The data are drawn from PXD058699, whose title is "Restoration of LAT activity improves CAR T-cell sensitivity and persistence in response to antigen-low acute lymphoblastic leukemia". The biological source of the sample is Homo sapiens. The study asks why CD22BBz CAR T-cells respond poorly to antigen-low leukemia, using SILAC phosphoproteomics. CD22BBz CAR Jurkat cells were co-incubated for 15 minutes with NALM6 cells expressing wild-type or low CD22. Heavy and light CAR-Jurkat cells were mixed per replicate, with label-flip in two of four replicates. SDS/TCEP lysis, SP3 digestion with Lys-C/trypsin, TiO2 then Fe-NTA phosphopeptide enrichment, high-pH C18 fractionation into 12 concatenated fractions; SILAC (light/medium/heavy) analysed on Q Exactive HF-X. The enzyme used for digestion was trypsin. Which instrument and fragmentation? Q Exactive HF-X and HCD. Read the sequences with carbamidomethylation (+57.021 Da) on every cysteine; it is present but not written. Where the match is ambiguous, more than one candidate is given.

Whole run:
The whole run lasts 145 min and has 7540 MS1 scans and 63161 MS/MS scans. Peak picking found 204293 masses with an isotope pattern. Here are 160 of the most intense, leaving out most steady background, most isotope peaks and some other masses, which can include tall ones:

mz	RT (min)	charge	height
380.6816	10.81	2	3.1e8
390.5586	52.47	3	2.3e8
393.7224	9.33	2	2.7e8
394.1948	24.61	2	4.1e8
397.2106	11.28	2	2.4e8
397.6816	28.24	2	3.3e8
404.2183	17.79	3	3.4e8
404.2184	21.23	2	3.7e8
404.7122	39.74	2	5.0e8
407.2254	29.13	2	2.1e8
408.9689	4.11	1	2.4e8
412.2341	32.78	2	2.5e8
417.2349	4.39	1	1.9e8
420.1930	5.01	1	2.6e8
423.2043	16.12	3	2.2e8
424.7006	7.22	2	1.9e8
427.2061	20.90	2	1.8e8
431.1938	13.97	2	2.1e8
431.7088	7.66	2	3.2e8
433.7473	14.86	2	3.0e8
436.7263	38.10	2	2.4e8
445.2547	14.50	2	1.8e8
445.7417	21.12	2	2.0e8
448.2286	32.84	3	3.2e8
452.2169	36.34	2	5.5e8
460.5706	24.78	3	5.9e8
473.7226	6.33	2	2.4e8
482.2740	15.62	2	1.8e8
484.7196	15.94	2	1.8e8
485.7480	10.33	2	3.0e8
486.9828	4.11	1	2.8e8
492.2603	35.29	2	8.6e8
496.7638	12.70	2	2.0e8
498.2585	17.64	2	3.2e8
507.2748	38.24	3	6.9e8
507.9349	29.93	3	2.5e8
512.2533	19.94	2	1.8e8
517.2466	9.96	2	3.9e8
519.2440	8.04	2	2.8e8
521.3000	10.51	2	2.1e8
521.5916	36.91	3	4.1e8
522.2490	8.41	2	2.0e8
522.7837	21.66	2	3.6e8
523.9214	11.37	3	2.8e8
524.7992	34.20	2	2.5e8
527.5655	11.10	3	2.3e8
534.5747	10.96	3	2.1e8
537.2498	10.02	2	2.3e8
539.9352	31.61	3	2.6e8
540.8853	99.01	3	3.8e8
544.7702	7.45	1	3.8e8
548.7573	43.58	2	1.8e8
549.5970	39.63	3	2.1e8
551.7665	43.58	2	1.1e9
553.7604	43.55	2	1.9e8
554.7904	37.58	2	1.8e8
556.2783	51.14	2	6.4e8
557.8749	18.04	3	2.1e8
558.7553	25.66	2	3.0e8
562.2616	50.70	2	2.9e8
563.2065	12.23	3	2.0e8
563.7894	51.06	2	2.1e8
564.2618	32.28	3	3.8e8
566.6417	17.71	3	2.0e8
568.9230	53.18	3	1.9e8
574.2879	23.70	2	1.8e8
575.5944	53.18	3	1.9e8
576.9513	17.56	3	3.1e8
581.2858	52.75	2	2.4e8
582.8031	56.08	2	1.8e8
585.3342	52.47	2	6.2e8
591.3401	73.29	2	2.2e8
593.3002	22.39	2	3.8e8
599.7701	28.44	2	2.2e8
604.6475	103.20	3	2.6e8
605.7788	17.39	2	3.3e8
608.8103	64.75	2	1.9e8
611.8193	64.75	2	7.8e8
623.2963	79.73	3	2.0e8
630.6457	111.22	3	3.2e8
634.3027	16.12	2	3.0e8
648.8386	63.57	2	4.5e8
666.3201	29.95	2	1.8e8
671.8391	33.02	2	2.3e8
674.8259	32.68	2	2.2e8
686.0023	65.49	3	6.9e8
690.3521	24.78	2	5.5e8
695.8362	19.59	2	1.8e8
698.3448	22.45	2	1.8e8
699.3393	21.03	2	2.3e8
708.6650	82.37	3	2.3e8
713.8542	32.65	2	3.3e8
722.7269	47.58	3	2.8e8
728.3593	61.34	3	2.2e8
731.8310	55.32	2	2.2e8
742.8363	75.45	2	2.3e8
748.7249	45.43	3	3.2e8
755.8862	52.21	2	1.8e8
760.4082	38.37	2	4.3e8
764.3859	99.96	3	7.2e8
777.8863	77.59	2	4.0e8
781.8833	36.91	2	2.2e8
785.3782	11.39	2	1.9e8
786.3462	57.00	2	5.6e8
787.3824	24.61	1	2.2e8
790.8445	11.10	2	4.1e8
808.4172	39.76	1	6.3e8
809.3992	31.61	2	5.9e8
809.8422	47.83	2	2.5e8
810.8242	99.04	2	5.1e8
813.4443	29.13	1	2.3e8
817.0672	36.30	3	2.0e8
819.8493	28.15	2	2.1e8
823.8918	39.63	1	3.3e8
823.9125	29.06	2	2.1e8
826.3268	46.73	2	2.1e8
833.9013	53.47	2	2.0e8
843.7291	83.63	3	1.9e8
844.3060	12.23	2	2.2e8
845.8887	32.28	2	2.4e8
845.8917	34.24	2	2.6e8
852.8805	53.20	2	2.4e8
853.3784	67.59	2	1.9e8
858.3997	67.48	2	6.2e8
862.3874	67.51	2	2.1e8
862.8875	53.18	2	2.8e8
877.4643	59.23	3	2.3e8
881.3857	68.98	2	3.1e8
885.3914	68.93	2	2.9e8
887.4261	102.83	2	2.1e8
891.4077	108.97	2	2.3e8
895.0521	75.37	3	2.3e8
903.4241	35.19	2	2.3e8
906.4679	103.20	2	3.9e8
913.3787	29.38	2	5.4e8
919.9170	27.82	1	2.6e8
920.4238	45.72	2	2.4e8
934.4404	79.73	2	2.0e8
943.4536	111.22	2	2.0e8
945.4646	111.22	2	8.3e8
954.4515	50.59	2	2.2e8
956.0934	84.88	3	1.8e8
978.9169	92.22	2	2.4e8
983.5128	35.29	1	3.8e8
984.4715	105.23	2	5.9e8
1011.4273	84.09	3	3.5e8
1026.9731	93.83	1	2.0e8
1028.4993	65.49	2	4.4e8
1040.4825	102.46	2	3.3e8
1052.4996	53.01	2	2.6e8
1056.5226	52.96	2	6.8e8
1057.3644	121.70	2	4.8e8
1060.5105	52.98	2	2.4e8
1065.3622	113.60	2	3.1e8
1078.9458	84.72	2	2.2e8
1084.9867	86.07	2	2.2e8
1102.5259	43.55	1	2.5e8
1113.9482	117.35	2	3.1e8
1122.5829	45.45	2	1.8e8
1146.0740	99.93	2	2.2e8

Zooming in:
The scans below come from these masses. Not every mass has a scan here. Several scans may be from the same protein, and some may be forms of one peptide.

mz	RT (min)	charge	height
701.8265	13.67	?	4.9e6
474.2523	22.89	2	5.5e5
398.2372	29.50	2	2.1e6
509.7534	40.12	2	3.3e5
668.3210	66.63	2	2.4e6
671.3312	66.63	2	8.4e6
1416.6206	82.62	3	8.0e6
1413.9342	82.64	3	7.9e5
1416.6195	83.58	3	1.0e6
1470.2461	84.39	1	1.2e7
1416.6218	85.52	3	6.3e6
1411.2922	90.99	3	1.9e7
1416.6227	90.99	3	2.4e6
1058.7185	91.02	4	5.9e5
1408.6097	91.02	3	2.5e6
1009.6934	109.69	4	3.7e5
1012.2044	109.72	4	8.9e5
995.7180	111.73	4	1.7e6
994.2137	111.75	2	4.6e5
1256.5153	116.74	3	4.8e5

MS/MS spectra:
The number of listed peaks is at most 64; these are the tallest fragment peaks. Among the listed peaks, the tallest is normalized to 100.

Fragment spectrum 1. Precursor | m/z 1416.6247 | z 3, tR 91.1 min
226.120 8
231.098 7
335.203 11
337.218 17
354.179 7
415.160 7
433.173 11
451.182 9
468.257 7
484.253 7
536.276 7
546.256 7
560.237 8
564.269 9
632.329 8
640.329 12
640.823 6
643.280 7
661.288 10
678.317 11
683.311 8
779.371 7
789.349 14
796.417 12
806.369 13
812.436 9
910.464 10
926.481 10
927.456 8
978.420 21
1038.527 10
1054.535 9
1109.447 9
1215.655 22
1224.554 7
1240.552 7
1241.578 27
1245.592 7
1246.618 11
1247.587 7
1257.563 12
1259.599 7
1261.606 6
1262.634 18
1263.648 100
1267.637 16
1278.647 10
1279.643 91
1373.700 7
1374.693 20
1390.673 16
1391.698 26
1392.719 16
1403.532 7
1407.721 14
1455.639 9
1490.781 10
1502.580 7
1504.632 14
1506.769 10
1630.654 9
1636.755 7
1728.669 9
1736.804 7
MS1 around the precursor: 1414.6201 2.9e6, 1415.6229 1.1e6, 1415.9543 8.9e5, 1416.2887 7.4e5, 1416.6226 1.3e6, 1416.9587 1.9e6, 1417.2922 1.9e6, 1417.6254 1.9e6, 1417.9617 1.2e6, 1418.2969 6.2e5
Likeliest peptide: YGTELNQGDMK(+4)PPS(ph)YDSDEGNETEVQPQQNSQLM(ox)WK(+4)
Probability correct: 85%
Assigned peaks: 226.12 [internal QP], 231.10 [internal TE], 337.22 [y2], 354.18 [internal QPQ], 415.16 [internal NQGD], 433.17 [b4-18], 451.18 [b4], 484.25 [y3], 536.28 [a5], 546.26 [b5-18], 564.27 [b5], 640.33 [y10^2+], 661.29 [b6-17], 678.32 [b6], 683.31 [internal PQQNSQ], 789.35 [b7-17], 806.37 [b7], 812.44 [y6], 926.48 [y7], 978.42 [b9], 1054.54 [y8], 1109.45 [b10], 1224.55 [b11-17], 1241.58 [b11], 1262.63 [y10-17], 1279.64 [y10], 1390.67 [y11-17], 1407.72 [y11], 1506.77 [y12], 1736.80 [y30-98^2+]

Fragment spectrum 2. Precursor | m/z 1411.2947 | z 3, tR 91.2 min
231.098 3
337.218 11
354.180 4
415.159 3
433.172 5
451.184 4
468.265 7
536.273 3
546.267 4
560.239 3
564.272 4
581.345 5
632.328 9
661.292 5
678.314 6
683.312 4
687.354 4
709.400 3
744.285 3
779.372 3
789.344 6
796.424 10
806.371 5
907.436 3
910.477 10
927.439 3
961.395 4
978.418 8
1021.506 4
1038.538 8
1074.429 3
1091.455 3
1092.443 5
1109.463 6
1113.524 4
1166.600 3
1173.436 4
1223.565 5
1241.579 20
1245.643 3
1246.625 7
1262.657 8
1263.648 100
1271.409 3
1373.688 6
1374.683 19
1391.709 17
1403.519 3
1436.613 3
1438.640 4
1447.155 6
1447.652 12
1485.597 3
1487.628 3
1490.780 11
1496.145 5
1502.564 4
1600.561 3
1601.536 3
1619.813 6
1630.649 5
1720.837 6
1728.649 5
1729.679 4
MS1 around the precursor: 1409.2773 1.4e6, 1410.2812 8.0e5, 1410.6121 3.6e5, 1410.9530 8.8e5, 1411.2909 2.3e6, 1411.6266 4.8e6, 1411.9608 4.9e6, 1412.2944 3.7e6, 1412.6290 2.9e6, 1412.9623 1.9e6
Likeliest peptide: YGTELNQGDMK(+4)PPSYDS(ph)DEGNETEVQPQQNSQLMWK(+4)
Probability correct: 40%
Other contenders: YGTELNQGDMK(+4)PPS(ph)YDSDEGNETEVQPQQNSQLMWK(+4), 35%; YGTELNQGDMK(+4)PPSYDSDEGNET(ph)EVQPQQNSQLMWK(+4), 10%
Assigned peaks for the leading candidate: 231.10 [internal TE], 337.22 [y2], 354.18 [internal QPQ], 415.16 [internal NQGD], 433.17 [b4-18], 451.18 [b4], 468.27 [y3], 536.27 [a5], 560.24 [internal PPSYD], 564.27 [b5], 581.35 [y4], 632.33 [y10^2+], 661.29 [b6-17], 678.31 [b6], 683.31 [internal PQQNSQ], 687.35 [y11-18^2+], 709.40 [y5], 789.34 [b7-17], 796.42 [y6], 806.37 [b7], 910.48 [y7], 961.40 [b9-17], 978.42 [b9], 1021.51 [y8-17], 1038.54 [y8], 1091.46 [b10-18], 1092.44 [b10-17], 1109.46 [b10], 1166.60 [y9], 1223.57 [b11-18], 1241.58 [b11], 1245.64 [y10-18], 1246.63 [y10-17], 1263.65 [y10], 1373.69 [y11-18], 1374.68 [y11-17], 1391.71 [y11], 1447.16 [y25-98^2+], 1447.65 [y25-98^2+ M+1], 1487.63 [y25-17^2+], 1490.78 [y12], 1496.15 [y25^2+], 1619.81 [y13]

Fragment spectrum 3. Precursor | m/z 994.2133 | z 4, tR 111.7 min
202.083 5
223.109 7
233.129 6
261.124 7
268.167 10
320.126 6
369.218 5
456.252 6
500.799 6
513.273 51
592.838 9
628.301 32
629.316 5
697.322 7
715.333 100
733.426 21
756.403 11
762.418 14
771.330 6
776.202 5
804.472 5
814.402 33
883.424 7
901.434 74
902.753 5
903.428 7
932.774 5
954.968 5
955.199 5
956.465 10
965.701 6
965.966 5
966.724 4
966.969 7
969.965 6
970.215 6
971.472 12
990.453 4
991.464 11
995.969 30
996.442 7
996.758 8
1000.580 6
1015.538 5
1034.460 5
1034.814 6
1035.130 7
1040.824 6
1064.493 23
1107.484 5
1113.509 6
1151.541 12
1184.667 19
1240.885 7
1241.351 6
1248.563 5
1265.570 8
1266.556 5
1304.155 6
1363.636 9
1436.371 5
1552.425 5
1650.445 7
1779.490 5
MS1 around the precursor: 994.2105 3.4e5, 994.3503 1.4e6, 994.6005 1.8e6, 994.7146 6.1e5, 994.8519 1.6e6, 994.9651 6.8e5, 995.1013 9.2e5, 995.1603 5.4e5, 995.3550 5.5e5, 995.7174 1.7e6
Likeliest peptide: YPLGDGCSTLLADVLQTHNAAFQEHGAPSS(ph)PGTAPASR
Probability correct: 50%
Other contenders: YPLGDGCSTLLADVLQTHNAAFQEHGAPS(ph)SPGTAPASR, 10%
Assigned peaks for the leading candidate: 233.13 [a2], 261.12 [b2], 756.40 [y8], 932.77 [b26^3+], 956.47 [b27^3+], 971.47 [b18^2+], 1064.49 [b10], 1107.48 [y11], 1363.64 [b13]

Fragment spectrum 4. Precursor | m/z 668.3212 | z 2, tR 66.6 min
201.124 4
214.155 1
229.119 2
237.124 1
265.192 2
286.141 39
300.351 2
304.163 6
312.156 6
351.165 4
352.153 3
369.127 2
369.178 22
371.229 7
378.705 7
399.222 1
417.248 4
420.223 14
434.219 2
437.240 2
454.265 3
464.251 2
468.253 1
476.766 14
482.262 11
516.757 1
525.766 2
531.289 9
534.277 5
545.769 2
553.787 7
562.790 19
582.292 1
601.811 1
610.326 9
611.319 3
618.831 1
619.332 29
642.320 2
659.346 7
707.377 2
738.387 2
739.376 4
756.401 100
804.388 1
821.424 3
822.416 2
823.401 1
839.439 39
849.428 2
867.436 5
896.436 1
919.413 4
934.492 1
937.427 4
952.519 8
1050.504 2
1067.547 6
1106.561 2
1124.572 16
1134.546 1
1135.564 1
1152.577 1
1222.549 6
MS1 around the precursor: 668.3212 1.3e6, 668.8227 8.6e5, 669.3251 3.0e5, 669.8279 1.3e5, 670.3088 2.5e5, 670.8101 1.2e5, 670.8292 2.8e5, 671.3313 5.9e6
Likeliest peptide: IGDLT(ph)PQNLER
Probability correct: 99%
Assigned peaks: 201.12 [internal DL-28], 229.12 [internal DL], 286.14 [b3], 304.16 [y2], 371.23 [a4], 378.71 [y6^2+], 399.22 [b4], 417.25 [y3], 420.22 [y7-98^2+], 476.77 [y8-98^2+], 482.26 [b5-98], 516.76 [y8-18^2+], 531.29 [y4], 534.28 [y9-98^2+], 562.79 [y10-98^2+], 582.29 [internal PQNLE], 619.33 [precursor-98^2+], 642.32 [y5-17], 659.35 [y5], 707.38 [b7-98], 738.39 [y6-18], 739.38 [y6-17], 756.40 [y6], 821.42 [b8-98], 839.44 [y7-98], 919.41 [y7-18], 934.49 [b9-98], 937.43 [y7], 952.52 [y8-98], 1050.50 [y8], 1067.55 [y9-98], 1124.57 [y10-98], 1222.55 [y10]

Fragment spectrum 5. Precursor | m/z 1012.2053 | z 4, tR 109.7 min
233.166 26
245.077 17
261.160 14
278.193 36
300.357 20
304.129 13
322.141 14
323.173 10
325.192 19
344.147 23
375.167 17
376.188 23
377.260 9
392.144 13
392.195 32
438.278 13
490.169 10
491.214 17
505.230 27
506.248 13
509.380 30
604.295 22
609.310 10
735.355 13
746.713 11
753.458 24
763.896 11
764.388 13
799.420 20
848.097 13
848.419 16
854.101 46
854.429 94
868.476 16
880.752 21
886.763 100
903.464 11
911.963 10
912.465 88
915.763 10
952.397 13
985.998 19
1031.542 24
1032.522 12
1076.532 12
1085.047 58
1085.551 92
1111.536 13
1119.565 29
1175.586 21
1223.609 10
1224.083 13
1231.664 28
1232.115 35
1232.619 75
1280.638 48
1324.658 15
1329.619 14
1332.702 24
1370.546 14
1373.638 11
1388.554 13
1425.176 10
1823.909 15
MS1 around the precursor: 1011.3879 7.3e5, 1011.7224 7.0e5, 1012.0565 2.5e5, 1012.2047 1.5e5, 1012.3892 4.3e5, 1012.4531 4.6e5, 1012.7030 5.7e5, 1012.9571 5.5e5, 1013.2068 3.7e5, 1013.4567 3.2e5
Likeliest peptide: IFDEVMGCFSDSPPQS(ph)PTFPEAGHTSLYDEDK(+4)VPR(+6)
Probability correct: 99%
Assigned peaks: 233.17 [a2], 245.08 [internal DE], 261.16 [b2], 278.19 [y2], 323.17 [internal PPQ], 344.15 [internal DEV], 376.19 [b3], 377.26 [y3], 392.14 [internal FDE], 490.17 [internal PPQS(ph)], 491.21 [internal FDEV], 505.23 [b4], 509.38 [y4], 604.30 [b5], 753.46 [y6], 763.90 [y13^2+], 799.42 [y14^2+], 868.48 [y7], 886.76 [y23^3+], 903.46 [y16-18^2+], 912.47 [y16^2+], 915.76 [y24^3+], 952.40 [b8], 986.00 [y17^2+], 1031.54 [y8], 1076.53 [y19-17^2+], 1085.05 [y19^2+], 1085.55 [y19^2+ M+1], 1119.57 [y20-98^2+], 1224.08 [y21-17^2+], 1231.66 [y10], 1232.12 [y22-98^2+], 1232.62 [y22-98^2+ M+1], 1280.64 [y23-98^2+], 1329.62 [y23^2+], 1332.70 [y11], 1370.55 [b12-18], 1388.55 [b12], 1425.18 [y26-98^2+], 1823.91 [y16]

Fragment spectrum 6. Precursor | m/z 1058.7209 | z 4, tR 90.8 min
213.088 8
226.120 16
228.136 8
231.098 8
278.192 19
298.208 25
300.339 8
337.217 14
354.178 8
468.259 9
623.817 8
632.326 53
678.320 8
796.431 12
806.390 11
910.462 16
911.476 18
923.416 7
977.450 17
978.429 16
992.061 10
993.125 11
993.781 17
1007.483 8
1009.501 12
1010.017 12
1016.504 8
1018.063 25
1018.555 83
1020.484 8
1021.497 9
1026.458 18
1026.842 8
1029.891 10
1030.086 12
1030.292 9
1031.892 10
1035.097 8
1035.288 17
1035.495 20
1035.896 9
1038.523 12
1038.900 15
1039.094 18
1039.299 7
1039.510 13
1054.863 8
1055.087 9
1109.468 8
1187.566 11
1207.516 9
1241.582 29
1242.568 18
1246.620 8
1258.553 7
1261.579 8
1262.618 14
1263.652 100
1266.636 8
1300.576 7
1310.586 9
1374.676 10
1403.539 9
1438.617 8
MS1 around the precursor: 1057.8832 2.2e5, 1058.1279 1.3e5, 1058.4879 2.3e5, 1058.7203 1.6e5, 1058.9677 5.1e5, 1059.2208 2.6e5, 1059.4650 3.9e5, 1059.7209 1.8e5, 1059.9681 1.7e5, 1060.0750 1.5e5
Likeliest peptide: YGTELNQGDMK(+4)PPS(ph)YDSDEGNETEVQPQQNSQLMWK(+4)
Probability correct: 40%
Other contenders: YGTELNQGDMK(+4)PPSYDS(ph)DEGNETEVQPQQNSQLMWK(+4), 35%; YGTELNQGDMK(+4)PPSYDSDEGNET(ph)EVQPQQNSQLMWK(+4), 10%
Assigned peaks for the leading candidate: 226.12 [y3-17^2+], 337.22 [y2], 354.18 [internal QPQ], 468.26 [y3], 623.82 [y10-17^2+], 632.33 [y10^2+], 678.32 [b6], 796.43 [y6], 910.46 [y7], 978.43 [b9], 1021.50 [y8-17], 1038.52 [y8], 1109.47 [b10], 1207.52 [b22-98^2+], 1241.58 [b11], 1246.62 [y10-17], 1263.65 [y10], 1374.68 [y11-17], 1438.62 [y24-18^2+]

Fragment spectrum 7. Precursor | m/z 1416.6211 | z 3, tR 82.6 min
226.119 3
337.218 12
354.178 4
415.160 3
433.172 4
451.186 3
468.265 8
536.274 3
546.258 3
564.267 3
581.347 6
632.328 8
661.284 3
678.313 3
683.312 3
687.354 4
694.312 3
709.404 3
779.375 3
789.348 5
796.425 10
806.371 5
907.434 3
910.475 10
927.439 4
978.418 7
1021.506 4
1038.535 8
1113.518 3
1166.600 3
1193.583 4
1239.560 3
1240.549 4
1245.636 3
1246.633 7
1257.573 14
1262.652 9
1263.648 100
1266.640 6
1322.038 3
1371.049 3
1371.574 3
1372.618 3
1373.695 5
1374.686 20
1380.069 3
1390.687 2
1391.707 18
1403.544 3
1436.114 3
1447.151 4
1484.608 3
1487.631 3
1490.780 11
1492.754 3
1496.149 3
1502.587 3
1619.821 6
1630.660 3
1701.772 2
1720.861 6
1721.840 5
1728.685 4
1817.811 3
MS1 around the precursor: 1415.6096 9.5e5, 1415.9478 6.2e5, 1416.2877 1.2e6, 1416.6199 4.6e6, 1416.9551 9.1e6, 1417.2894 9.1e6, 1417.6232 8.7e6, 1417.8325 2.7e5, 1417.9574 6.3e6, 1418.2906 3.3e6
Same precursor as scan 1, but 9 min earlier. A modification may sit on another residue here, which would move the fragments between the two sites. Recurring here: that scan's b4, b5, b6, b7, b9 and y2.
Likeliest peptide: YGTELNQGDM(ox)K(+4)PPSYDS(ph)DEGNETEVQPQQNSQLMWK(+4)
Probability correct: 80%
Other contenders: YGTELNQGDM(ox)K(+4)PPS(ph)YDSDEGNETEVQPQQNSQLMWK(+4), 15%
Assigned peaks for the leading candidate: 226.12 [y3-17^2+], 337.22 [y2], 354.18 [internal QPQ], 415.16 [internal NQGD], 433.17 [b4-18], 451.19 [b4], 468.27 [y3], 536.27 [a5], 546.26 [b5-18], 564.27 [b5], 581.35 [y4], 632.33 [y10^2+], 661.28 [b6-17], 678.31 [b6], 683.31 [internal PQQNSQ], 687.35 [y11-18^2+], 709.40 [y5], 789.35 [b7-17], 796.43 [y6], 806.37 [b7], 910.48 [y7], 978.42 [b9], 1021.51 [y8-17], 1038.54 [y8], 1166.60 [y9], 1193.58 [b11-64], 1239.56 [b11-18], 1240.55 [b11-17], 1245.64 [y10-18], 1246.63 [y10-17], 1257.57 [b11], 1263.65 [y10], 1373.70 [y11-18], 1374.69 [y11-17], 1380.07 [b25-98^2+], 1391.71 [y11], 1447.15 [y25-98^2+], 1484.61 [b26-17^2+], 1487.63 [y25-17^2+], 1490.78 [y12], 1496.15 [y25^2+], 1619.82 [y13], 1701.77 [b15], 1720.86 [y14]

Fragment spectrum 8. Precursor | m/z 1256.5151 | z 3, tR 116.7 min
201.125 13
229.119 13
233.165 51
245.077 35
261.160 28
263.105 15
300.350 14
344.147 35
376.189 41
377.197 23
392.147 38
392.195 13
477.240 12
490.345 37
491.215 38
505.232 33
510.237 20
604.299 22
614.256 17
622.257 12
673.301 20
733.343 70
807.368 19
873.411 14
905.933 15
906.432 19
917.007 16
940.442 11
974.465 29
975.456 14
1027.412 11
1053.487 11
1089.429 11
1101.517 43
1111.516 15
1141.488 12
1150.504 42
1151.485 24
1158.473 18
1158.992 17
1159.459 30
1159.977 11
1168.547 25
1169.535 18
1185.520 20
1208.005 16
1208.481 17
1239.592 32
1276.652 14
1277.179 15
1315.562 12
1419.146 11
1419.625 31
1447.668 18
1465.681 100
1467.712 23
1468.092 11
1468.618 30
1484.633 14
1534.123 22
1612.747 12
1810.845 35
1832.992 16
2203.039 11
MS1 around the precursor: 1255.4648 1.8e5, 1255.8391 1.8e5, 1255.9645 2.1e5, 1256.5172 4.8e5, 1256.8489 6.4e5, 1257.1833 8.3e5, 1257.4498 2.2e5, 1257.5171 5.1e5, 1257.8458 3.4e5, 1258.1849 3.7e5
Compared with scan 5, the neutral mass is about 278.27 Da lighter. Recurring here: that scan's b2, b3, b4 and b5.
Likeliest peptide: IFDEVMGCFSDS(ph)PPQS(ph)PTFPEAGHTSLYDEDK(+4)
Probability correct: 65%
Other contenders: IFDEVMGCFS(ph)DSPPQS(ph)PTFPEAGHTSLYDEDK(+4), 35%
Assigned peaks for the leading candidate: 201.13 [internal SL], 229.12 [internal EV], 233.17 [a2], 245.08 [internal DE], 261.16 [b2], 263.11 [internal FD], 344.15 [internal DEV], 376.19 [b3], 377.20 [y3-18], 392.15 [internal FDE], 491.22 [internal FDEV], 505.23 [b4], 510.24 [y4], 604.30 [b5], 673.30 [y5], 733.34 [y13^2+], 873.41 [y7], 905.93 [y16^2+], 906.43 [y16^2+ M+1], 940.44 [y17-98^2+], 974.47 [y8], 1101.52 [y20-98^2+], 1111.52 [y9], 1150.50 [y20^2+], 1168.55 [y10], 1239.59 [y11], 1447.67 [y13-18], 1465.68 [y13], 1612.75 [y14], 1810.85 [y16]

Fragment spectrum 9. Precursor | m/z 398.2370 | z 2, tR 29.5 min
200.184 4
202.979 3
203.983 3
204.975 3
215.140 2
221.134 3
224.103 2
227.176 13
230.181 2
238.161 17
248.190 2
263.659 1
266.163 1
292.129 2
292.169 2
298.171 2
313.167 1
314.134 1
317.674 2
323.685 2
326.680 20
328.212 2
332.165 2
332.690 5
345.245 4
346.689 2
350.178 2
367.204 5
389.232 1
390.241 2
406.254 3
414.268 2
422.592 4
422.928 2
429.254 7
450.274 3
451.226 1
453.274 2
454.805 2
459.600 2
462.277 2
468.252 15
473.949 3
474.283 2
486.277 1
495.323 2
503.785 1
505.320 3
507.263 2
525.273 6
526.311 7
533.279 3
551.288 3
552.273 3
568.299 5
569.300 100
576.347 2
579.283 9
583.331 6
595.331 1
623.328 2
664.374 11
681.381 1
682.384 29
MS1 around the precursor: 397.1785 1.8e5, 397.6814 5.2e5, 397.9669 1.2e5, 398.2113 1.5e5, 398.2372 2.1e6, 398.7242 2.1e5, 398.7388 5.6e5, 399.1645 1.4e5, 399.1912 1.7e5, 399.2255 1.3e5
Likeliest peptide: ILTTEGR(+6)
Probability correct: 99%
Assigned peaks: 215.14 [internal LT], 221.13 [y2-17], 227.18 [b2], 238.16 [y2], 332.69 [y6-18^2+], 350.18 [y3-17], 367.20 [y3], 389.23 [precursor-18^2+], 451.23 [y4-17], 468.25 [y4], 551.29 [y5-18], 552.27 [y5-17], 569.30 [y5], 664.37 [y6-18], 682.38 [y6]

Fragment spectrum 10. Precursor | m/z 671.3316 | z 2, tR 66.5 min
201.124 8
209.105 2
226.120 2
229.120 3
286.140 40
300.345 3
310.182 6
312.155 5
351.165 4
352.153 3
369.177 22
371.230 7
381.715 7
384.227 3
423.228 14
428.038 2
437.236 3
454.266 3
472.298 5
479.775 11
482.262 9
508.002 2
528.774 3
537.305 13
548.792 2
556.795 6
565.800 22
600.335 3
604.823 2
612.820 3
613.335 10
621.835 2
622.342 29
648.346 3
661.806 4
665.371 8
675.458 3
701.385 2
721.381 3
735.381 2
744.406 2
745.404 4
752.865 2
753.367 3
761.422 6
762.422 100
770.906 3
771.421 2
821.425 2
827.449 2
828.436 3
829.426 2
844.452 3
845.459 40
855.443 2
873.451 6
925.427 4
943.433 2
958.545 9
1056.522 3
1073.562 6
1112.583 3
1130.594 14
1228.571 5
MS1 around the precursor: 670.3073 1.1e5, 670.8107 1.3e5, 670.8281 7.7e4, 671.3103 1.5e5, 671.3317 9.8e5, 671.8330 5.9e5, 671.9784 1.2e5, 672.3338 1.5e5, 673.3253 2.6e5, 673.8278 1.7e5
Relative to scan 4, the neutral mass is about 6.02 Da heavier. The peaks in common include scan 4's b3. Moved by the same mass, divided by the ion's charge: scan 4's y2 to 310.18, y4 to 537.31, y5 to 665.37, y6 to 762.42, y6^2+ to 381.72.
Likeliest peptide: IGDLT(ph)PQNLER(+6)
Probability correct: 99%
Assigned peaks: 201.12 [internal DL-28], 226.12 [internal PQ], 229.12 [internal DL], 286.14 [b3], 310.18 [y2], 381.72 [y6^2+], 423.23 [y7-98^2+], 479.78 [y8-98^2+], 482.26 [b5-98], 537.31 [y4], 565.80 [y10-98^2+], 622.34 [precursor-98^2+], 648.35 [y5-17], 665.37 [y5], 744.41 [y6-18], 762.42 [y6], 821.43 [b8-98], 845.46 [y7-98], 925.43 [y7-18], 943.43 [y7], 958.55 [y8-98], 1056.52 [y8], 1073.56 [y9-98], 1130.59 [y10-98], 1228.57 [y10]

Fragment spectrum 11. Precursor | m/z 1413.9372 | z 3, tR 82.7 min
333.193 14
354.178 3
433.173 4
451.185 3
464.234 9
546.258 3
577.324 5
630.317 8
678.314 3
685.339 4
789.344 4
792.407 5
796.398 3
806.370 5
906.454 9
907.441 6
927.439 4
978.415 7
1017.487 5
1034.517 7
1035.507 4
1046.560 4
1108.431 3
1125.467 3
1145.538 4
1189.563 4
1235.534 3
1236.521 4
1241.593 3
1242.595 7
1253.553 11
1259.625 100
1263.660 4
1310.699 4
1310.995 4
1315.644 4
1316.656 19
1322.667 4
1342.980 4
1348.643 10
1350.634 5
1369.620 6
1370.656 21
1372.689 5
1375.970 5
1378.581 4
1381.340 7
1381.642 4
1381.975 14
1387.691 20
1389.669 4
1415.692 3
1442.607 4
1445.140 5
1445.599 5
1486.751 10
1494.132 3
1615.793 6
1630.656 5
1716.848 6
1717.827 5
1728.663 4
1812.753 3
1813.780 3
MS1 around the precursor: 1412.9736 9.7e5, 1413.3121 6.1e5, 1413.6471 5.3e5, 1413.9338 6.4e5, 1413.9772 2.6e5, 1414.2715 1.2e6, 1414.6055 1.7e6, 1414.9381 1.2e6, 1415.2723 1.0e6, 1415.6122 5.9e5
Against scan 1, this peptide measures about 8.06 Da lighter. The peaks in common include scan 1's b4, b6, b7 and b9.
Likeliest peptide: YGTELNQGDM(ox)KPPSYDS(ph)DEGNETEVQPQQNSQLMWK
Probability correct: 60%
Other contenders: YGTELNQGDM(ox)KPPS(ph)YDSDEGNETEVQPQQNSQLMWK, 35%
Assigned peaks for the leading candidate: 333.19 [y2], 354.18 [internal QPQ], 433.17 [b4-18], 451.19 [b4], 464.23 [y3], 546.26 [b5-18], 577.32 [y4], 630.32 [y10^2+], 678.31 [b6], 685.34 [y11-18^2+], 789.34 [b7-17], 792.41 [y6], 806.37 [b7], 906.45 [y7], 978.42 [b9], 1017.49 [y8-17], 1034.52 [y8], 1108.43 [b10-17], 1125.47 [b10], 1145.54 [y9-17], 1235.53 [b11-18], 1236.52 [b11-17], 1242.60 [y10-17], 1253.55 [b11], 1259.63 [y10], 1370.66 [y11-17], 1387.69 [y11], 1445.14 [y25-98^2+], 1445.60 [y24^2+], 1486.75 [y12], 1494.13 [y25^2+], 1615.79 [y13], 1716.85 [y14]

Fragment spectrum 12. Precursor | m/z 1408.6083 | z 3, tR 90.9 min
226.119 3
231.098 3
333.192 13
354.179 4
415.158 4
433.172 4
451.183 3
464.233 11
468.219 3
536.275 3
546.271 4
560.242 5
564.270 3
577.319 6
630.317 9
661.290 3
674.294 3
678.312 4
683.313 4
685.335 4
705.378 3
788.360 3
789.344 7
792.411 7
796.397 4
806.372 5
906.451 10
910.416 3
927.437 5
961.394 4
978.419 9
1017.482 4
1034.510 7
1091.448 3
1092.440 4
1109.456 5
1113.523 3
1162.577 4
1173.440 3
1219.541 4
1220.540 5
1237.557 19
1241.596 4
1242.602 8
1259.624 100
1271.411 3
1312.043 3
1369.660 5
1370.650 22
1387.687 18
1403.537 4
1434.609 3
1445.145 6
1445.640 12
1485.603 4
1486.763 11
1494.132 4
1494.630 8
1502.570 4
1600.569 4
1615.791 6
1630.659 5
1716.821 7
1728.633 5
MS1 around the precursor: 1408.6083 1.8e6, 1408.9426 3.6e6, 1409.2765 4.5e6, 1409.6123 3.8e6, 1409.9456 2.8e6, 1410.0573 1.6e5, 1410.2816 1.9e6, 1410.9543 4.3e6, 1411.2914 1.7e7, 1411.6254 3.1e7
Compared with scan 1, this peptide measures about 24.05 Da lighter. Shared peaks include that scan's b4, b5, b6, b7, b9 and b10.
Likeliest peptide: YGTELNQGDMKPPSYDS(ph)DEGNETEVQPQQNSQLMWK
Probability correct: 50%
Other contenders: YGTELNQGDMKPPS(ph)YDSDEGNETEVQPQQNSQLMWK, 45%
Assigned peaks for the leading candidate: 226.12 [internal QP], 231.10 [internal TE], 333.19 [y2], 354.18 [internal QPQ], 415.16 [internal NQGD], 433.17 [b4-18], 451.18 [b4], 464.23 [y3], 468.22 [internal PQQN], 536.28 [a5], 564.27 [b5], 577.32 [y4], 630.32 [y10^2+], 661.29 [b6-17], 678.31 [b6], 683.31 [internal PQQNSQ], 685.34 [y11-18^2+], 705.38 [y5], 788.36 [b7-18], 789.34 [b7-17], 792.41 [y6], 806.37 [b7], 906.45 [y7], 961.39 [b9-17], 978.42 [b9], 1017.48 [y8-17], 1034.51 [y8], 1091.45 [b10-18], 1092.44 [b10-17], 1109.46 [b10], 1162.58 [y9], 1219.54 [b11-18], 1220.54 [b11-17], 1237.56 [b11], 1242.60 [y10-17], 1259.62 [y10], 1369.66 [y11-18], 1370.65 [y11-17], 1387.69 [y11], 1445.15 [y25-98^2+], 1445.64 [y25-98^2+ M+1], 1485.60 [y25-17^2+], 1486.76 [y12], 1494.13 [y25^2+], 1494.63 [y25^2+ M+1], 1615.79 [y13]

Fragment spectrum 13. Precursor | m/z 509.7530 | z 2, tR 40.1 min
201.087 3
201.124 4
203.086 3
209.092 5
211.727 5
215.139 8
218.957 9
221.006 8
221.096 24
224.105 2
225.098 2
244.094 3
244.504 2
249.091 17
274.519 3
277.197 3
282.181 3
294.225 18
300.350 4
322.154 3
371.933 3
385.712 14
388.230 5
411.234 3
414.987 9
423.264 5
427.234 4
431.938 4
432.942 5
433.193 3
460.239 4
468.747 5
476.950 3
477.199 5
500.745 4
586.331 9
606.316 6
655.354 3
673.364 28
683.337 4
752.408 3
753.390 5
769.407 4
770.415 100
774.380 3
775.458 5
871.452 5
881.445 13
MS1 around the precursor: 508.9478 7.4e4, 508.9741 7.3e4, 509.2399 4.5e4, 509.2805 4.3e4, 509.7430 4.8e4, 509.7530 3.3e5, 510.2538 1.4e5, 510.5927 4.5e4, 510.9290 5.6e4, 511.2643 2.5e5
Likeliest peptide: M(ox)TPSYEIR(+6)
Probability correct: 99%
Assigned peaks: 221.10 [a2], 249.09 [b2], 277.20 [y2-17], 294.23 [y2], 385.71 [y6^2+], 423.26 [y3], 427.23 [y7-18^2+], 477.20 [internal PSYE], 500.75 [precursor-18^2+], 586.33 [y4], 655.35 [y5-18], 673.36 [y5], 752.41 [y6-18], 753.39 [y6-17], 770.42 [y6]

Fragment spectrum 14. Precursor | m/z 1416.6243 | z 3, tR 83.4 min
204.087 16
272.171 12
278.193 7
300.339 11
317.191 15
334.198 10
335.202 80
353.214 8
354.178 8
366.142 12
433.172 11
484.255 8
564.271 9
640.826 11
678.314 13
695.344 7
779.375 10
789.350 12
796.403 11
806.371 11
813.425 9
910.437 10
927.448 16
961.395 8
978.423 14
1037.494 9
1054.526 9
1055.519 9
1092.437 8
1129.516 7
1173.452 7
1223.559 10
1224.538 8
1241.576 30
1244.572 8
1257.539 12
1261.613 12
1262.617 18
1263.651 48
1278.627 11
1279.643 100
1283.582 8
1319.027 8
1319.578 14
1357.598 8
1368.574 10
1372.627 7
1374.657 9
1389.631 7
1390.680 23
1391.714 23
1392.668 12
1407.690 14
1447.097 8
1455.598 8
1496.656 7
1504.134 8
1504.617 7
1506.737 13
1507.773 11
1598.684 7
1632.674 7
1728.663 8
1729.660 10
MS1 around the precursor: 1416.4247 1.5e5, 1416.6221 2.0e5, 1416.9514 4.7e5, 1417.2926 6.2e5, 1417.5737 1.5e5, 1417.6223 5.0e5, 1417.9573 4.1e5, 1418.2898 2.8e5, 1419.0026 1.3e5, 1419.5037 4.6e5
Likeliest peptide: YGTELNQGDMK(+4)PPSYDS(ph)DEGNETEVQPQQNSQLM(ox)WK(+4)
Probability correct: 25%
Other contenders: YGTELNQGDMK(+4)PPSYDSDEGNET(ph)EVQPQQNSQLM(ox)WK(+4), 25%; YGTELNQGDMK(+4)PPS(ph)YDSDEGNETEVQPQQNSQLM(ox)WK(+4), 20%; YGTELNQGDMK(+4)PPSY(ph)DSDEGNETEVQPQQNSQLM(ox)WK(+4), 10%
Assigned peaks for the leading candidate: 354.18 [internal QPQ], 433.17 [b4-18], 484.26 [y3], 564.27 [b5], 678.31 [b6], 695.34 [y11-18^2+], 789.35 [b7-17], 806.37 [b7], 961.40 [b9-17], 978.42 [b9], 1037.49 [y8-17], 1054.53 [y8], 1092.44 [b10-17], 1223.56 [b11-18], 1224.54 [y20^2+], 1241.58 [b11], 1261.61 [y10-18], 1262.62 [y10-17], 1279.64 [y10], 1390.68 [y11-17], 1407.69 [y11], 1447.10 [y24-17^2+], 1455.60 [y24^2+], 1504.13 [y25^2+]

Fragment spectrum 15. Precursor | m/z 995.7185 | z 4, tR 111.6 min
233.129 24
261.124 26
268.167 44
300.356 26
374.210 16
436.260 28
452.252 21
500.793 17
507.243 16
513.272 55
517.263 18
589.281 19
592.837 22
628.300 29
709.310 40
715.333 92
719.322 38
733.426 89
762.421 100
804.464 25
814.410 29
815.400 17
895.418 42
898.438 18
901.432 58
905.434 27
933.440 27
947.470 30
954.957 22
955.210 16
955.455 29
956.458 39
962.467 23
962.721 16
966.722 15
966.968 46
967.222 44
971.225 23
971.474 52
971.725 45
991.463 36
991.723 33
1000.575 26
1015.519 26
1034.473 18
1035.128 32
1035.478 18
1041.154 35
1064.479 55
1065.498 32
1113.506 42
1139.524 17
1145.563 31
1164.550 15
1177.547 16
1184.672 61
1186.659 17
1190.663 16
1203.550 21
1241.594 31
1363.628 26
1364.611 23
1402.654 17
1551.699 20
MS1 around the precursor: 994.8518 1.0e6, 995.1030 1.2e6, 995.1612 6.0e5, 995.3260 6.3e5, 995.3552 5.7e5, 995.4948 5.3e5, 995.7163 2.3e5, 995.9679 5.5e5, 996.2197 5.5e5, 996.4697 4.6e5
Likeliest peptide: YPLGDGCSTLLADVLQTHNAAFQEHGAPSS(ph)PGTAPASR(+6)
Probability correct: 70%
Other contenders: YPLGDGCSTLLADVLQTHNAAFQEHGAPS(ph)SPGTAPASR(+6), 20%
Assigned peaks for the leading candidate: 233.13 [a2], 261.12 [b2], 268.17 [y2], 374.21 [b3], 436.26 [y4], 762.42 [y8], 954.96 [y37^4+], 955.21 [y37^4+ M+1], 955.46 [y37^4+ M+2], 956.46 [b27^3+], 962.47 [b18-18^2+], 971.23 [precursor-98^4+], 971.47 [b18^2+], 991.46 [precursor-17^4+], 991.72 [precursor-17^4+ M+1], 1015.52 [y11-98], 1064.48 [b10], 1113.51 [y11], 1164.55 [b22-17^2+], 1177.55 [b11], 1363.63 [b13]

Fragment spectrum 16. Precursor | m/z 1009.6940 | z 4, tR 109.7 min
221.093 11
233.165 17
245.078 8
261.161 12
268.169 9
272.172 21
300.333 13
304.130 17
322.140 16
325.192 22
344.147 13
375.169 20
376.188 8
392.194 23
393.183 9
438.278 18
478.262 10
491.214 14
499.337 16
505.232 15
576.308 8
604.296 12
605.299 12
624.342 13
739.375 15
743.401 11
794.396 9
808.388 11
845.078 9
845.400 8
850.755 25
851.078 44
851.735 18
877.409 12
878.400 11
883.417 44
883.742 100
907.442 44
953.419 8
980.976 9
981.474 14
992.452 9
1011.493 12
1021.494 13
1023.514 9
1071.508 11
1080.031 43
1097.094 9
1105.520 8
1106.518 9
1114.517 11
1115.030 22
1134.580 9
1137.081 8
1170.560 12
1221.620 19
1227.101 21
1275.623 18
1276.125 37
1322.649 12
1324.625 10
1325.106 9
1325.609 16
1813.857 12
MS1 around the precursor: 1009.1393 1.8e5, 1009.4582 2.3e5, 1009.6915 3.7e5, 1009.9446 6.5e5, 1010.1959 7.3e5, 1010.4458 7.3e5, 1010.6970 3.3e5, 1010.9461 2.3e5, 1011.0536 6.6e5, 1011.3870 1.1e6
Against scan 5, this peptide measures about 10.05 Da lighter. Recurring here: scan 5's b2, b3, b4 and b5. Shifted by that mass: scan 5's y4 to 499.34, y6 to 743.40, y8 to 1021.49, y10 to 1221.62, y11 to 1322.65.
Likeliest peptide: IFDEVMGCFSDSPPQS(ph)PTFPEAGHTSLYDEDKVPR
Probability correct: 95%
Assigned peaks: 233.17 [a2], 261.16 [b2], 272.17 [y2], 344.15 [internal DEV], 376.19 [b3], 491.21 [internal FDEV], 499.34 [y4], 505.23 [b4], 576.31 [a5], 604.30 [b5], 605.30 [y16^3+], 743.40 [y6], 794.40 [y14^2+], 883.42 [y23^3+], 907.44 [y16^2+], 980.98 [y17^2+], 981.47 [y17^2+ M+1], 1021.49 [y8], 1071.51 [y19-17^2+], 1080.03 [y19^2+], 1114.52 [y20-98^2+], 1134.58 [y9], 1221.62 [y10], 1227.10 [y22-98^2+], 1275.62 [y23-98^2+], 1276.13 [y23-98^2+ M+1], 1322.65 [y11], 1324.63 [y23^2+], 1813.86 [y16]

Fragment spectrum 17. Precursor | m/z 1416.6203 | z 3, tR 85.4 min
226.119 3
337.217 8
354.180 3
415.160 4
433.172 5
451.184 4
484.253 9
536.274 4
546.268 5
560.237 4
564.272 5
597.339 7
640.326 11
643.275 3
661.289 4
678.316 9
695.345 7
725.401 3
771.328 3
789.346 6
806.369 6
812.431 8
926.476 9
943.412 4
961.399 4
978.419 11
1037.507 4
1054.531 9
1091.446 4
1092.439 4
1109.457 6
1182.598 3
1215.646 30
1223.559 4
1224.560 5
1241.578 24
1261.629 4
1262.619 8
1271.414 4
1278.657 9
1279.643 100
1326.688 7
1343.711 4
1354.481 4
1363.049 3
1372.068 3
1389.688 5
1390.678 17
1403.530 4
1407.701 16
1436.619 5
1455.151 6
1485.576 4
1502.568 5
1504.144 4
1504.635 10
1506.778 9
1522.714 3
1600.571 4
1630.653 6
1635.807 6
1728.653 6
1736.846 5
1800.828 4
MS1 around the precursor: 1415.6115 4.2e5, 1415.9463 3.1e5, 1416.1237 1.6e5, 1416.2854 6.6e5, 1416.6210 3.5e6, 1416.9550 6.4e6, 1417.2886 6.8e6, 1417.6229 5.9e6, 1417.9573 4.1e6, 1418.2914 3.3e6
Same precursor as scan 1, but 6 min earlier. A modification may sit on another residue here, which would move the fragments between the two sites. Recurring here: scan 1's y3, y6, y7, y8, y10, y10^2+, y11 and y12.
Likeliest peptide: YGTELNQGDMK(+4)PPSYDS(ph)DEGNETEVQPQQNSQLM(ox)WK(+4)
Probability correct: 80%
Other contenders: YGTELNQGDMK(+4)PPS(ph)YDSDEGNETEVQPQQNSQLM(ox)WK(+4), 10%
Assigned peaks for the leading candidate: 226.12 [internal QP], 337.22 [y2], 354.18 [internal QPQ], 415.16 [internal NQGD], 433.17 [b4-18], 451.18 [b4], 484.25 [y3], 536.27 [a5], 560.24 [internal PPSYD], 564.27 [b5], 597.34 [y4], 640.33 [y10^2+], 661.29 [b6-17], 678.32 [b6], 695.35 [y11-18^2+], 725.40 [y5], 789.35 [b7-17], 806.37 [b7], 812.43 [y6], 926.48 [y7], 961.40 [b9-17], 978.42 [b9], 1037.51 [y8-17], 1054.53 [y8], 1091.45 [b10-18], 1092.44 [b10-17], 1109.46 [b10], 1182.60 [y9], 1215.65 [y10-64], 1223.56 [b11-18], 1224.56 [b11-17], 1241.58 [b11], 1261.63 [y10-18], 1262.62 [y10-17], 1279.64 [y10], 1343.71 [y11-64], 1363.05 [b24-17^2+], 1372.07 [b25-98^2+], 1389.69 [y11-18], 1390.68 [y11-17], 1407.70 [y11], 1455.15 [y25-98^2+], 1504.14 [y25^2+], 1504.64 [y25^2+ M+1], 1506.78 [y12], 1522.71 [b14], 1635.81 [y13], 1736.85 [y14], 1800.83 [b16]

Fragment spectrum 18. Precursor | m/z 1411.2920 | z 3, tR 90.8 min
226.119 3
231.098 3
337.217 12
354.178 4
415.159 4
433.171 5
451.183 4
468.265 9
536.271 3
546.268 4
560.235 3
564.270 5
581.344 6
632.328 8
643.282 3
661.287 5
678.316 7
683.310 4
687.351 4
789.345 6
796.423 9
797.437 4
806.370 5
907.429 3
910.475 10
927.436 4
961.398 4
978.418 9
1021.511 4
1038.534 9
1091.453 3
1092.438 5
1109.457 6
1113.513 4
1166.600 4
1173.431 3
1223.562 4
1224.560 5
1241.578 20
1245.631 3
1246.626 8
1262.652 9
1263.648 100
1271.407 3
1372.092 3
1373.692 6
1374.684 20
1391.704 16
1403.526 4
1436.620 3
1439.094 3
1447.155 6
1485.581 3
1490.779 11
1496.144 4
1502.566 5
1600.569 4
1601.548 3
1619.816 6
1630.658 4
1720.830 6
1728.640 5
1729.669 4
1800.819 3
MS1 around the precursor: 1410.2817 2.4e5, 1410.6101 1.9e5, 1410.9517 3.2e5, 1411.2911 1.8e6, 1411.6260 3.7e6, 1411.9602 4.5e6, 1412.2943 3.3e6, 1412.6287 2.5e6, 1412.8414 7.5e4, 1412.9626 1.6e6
Relative to scan 1, this peptide measures about 16.00 Da lighter. The peaks in common include that scan's b4, b5, b6, b7, b9, b10, b11 and y2. Moved by the same mass, divided by the ion's charge: scan 1's y3 to 468.27, y7 to 910.48, y8 to 1038.53, y10 to 1263.65, y10^2+ to 632.33.
Likeliest peptide: YGTELNQGDMK(+4)PPSYDS(ph)DEGNETEVQPQQNSQLMWK(+4)
Probability correct: 65%
Other contenders: YGTELNQGDMK(+4)PPS(ph)YDSDEGNETEVQPQQNSQLMWK(+4), 20%; YGTELNQGDMK(+4)PPSYDSDEGNET(ph)EVQPQQNSQLMWK(+4), 10%
Assigned peaks for the leading candidate: 226.12 [y3-17^2+], 231.10 [internal TE], 337.22 [y2], 354.18 [internal QPQ], 415.16 [internal NQGD], 433.17 [b4-18], 451.18 [b4], 468.27 [y3], 536.27 [a5], 560.24 [internal PPSYD], 564.27 [b5], 581.34 [y4], 632.33 [y10^2+], 661.29 [b6-17], 678.32 [b6], 683.31 [internal PQQNSQ], 687.35 [y11-18^2+], 789.35 [b7-17], 806.37 [b7], 910.48 [y7], 961.40 [b9-17], 978.42 [b9], 1021.51 [y8-17], 1038.53 [y8], 1091.45 [b10-18], 1092.44 [b10-17], 1109.46 [b10], 1166.60 [y9], 1223.56 [b11-18], 1224.56 [b11-17], 1241.58 [b11], 1245.63 [y10-18], 1246.63 [y10-17], 1263.65 [y10], 1372.09 [b25-98^2+], 1373.69 [y11-18], 1374.68 [y11-17], 1391.70 [y11], 1439.09 [y24-17^2+], 1447.16 [y25-98^2+], 1490.78 [y12], 1496.14 [y25^2+], 1619.82 [y13], 1800.82 [b16]

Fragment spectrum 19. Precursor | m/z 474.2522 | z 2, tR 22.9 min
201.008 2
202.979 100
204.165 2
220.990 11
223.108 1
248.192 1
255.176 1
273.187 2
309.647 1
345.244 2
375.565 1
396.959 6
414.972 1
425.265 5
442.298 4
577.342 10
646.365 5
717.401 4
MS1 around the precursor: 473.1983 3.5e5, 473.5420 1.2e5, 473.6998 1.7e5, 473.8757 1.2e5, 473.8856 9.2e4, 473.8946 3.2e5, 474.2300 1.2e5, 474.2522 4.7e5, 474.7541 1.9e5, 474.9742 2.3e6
Likeliest peptide: K(+4)AS(ph)PGLER(+6)
Probability correct: 85%
Assigned peaks: 204.17 [b2], 273.19 [b3-98], 425.27 [precursor-98^2+], 577.34 [y5], 646.37 [y6-98], 717.40 [y7-98]

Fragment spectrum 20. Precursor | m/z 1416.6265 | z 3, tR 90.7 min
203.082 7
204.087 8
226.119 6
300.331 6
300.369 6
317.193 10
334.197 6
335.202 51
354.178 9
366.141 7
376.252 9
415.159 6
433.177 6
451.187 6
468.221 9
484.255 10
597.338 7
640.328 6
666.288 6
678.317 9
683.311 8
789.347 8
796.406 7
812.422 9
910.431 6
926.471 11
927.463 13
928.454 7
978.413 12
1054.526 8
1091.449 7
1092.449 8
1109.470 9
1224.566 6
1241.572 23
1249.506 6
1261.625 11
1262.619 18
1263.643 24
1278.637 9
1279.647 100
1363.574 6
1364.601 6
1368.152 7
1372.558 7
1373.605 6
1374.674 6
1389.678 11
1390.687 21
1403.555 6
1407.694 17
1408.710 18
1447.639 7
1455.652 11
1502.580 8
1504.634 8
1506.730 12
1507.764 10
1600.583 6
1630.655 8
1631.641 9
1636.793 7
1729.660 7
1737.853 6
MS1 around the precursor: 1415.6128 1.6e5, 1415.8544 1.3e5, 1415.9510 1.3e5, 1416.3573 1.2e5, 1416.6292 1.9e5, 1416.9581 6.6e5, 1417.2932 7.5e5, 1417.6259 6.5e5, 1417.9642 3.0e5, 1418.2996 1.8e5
Likeliest peptide: YGTELNQGDMK(+4)PPSYDS(ph)DEGNETEVQPQQNSQLM(ox)WK(+4)
Probability correct: 30%
Other contenders: YGTELNQGDMK(+4)PPSYDSDEGNET(ph)EVQPQQNSQLM(ox)WK(+4), 30%; YGTELNQGDMK(+4)PPS(ph)YDSDEGNETEVQPQQNSQLM(ox)WK(+4), 25%
Assigned peaks for the leading candidate: 203.08 [b2-18], 226.12 [internal QP], 354.18 [internal QPQ], 415.16 [internal NQGD], 433.18 [b4-18], 451.19 [b4], 468.22 [internal PQQN], 484.26 [y3], 597.34 [y4], 640.33 [y10^2+], 678.32 [b6], 683.31 [internal PQQNSQ], 789.35 [b7-17], 812.42 [y6], 926.47 [y7], 978.41 [b9], 1054.53 [y8], 1091.45 [b10-18], 1092.45 [b10-17], 1109.47 [b10], 1224.57 [b11-17], 1241.57 [b11], 1261.63 [y10-18], 1262.62 [y10-17], 1279.65 [y10], 1363.57 [y22^2+], 1389.68 [y11-18], 1390.69 [y11-17], 1407.69 [y11], 1408.71 [y11 M+1]

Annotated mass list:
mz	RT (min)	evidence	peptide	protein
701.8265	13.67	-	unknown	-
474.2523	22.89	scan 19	K(+4)AS(ph)PGLER(+6)	PITPNM2
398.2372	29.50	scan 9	ILTTEGR(+6)	DHX9
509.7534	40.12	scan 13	M(ox)TPSYEIR(+6)	DHX9
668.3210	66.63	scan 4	IGDLT(ph)PQNLER	ZNF292
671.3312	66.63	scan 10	IGDLT(ph)PQNLER(+6)	ZNF292
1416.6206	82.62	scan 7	YGTELNQGDM(ox)K(+4)PPSYDS(ph)DEGNETEVQPQQNSQLMWK(+4) (site uncertain)	STRN
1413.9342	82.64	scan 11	YGTELNQGDM(ox)KPPSYDS(ph)DEGNETEVQPQQNSQLMWK (site uncertain)	STRN
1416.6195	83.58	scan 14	YGTELNQGDMK(+4)PPSYDS(ph)DEGNETEVQPQQNSQLM(ox)WK(+4) (only a guess)	STRN, if the peptide is right
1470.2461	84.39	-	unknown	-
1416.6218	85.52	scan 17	YGTELNQGDMK(+4)PPSYDS(ph)DEGNETEVQPQQNSQLM(ox)WK(+4) (site uncertain)	STRN
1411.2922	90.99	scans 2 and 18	YGTELNQGDMK(+4)PPSYDS(ph)DEGNETEVQPQQNSQLMWK(+4) (site uncertain)	STRN
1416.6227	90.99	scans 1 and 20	YGTELNQGDMK(+4)PPS(ph)YDSDEGNETEVQPQQNSQLM(ox)WK(+4)	STRN
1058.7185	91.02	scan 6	YGTELNQGDMK(+4)PPS(ph)YDSDEGNETEVQPQQNSQLMWK(+4) (site uncertain)	STRN
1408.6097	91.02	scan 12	YGTELNQGDMKPPSYDS(ph)DEGNETEVQPQQNSQLMWK (site uncertain)	STRN
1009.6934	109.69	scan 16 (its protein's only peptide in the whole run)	IFDEVMGCFSDSPPQS(ph)PTFPEAGHTSLYDEDKVPR	ACACA (rests on one peptide)
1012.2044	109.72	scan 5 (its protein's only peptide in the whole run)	IFDEVMGCFSDSPPQS(ph)PTFPEAGHTSLYDEDK(+4)VPR(+6)	ACACA (rests on one peptide)
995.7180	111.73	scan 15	YPLGDGCSTLLADVLQTHNAAFQEHGAPSS(ph)PGTAPASR(+6) (site uncertain)	PITPNM2
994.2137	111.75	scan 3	YPLGDGCSTLLADVLQTHNAAFQEHGAPSS(ph)PGTAPASR (uncertain)	PITPNM2, if the peptide is right
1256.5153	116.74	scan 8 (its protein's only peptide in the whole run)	IFDEVMGCFSDS(ph)PPQS(ph)PTFPEAGHTSLYDEDK(+4) (site uncertain)	ACACA (rests on one peptide)

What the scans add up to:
- Scans 5, 8 and 16: 2 peptides of Acetyl-CoA carboxylase 1 (ACACA, Q13085). These scans cover residues 1248-1282 of its 2346 residues.
- Scans 9 and 13: 2 peptides of ATP-dependent RNA helicase A (DHX9, Q08211). These scans cover residues 17-24 and 1012-1018 of its 1270 residues.
- Scans 15 and 19: 2 peptides of Membrane-associated phosphatidylinositol transfer protein 2 (PITPNM2, Q9BZ72). These scans cover residues 791-828 and 892-899 of its 1349 residues. Scan 3 may belong here too.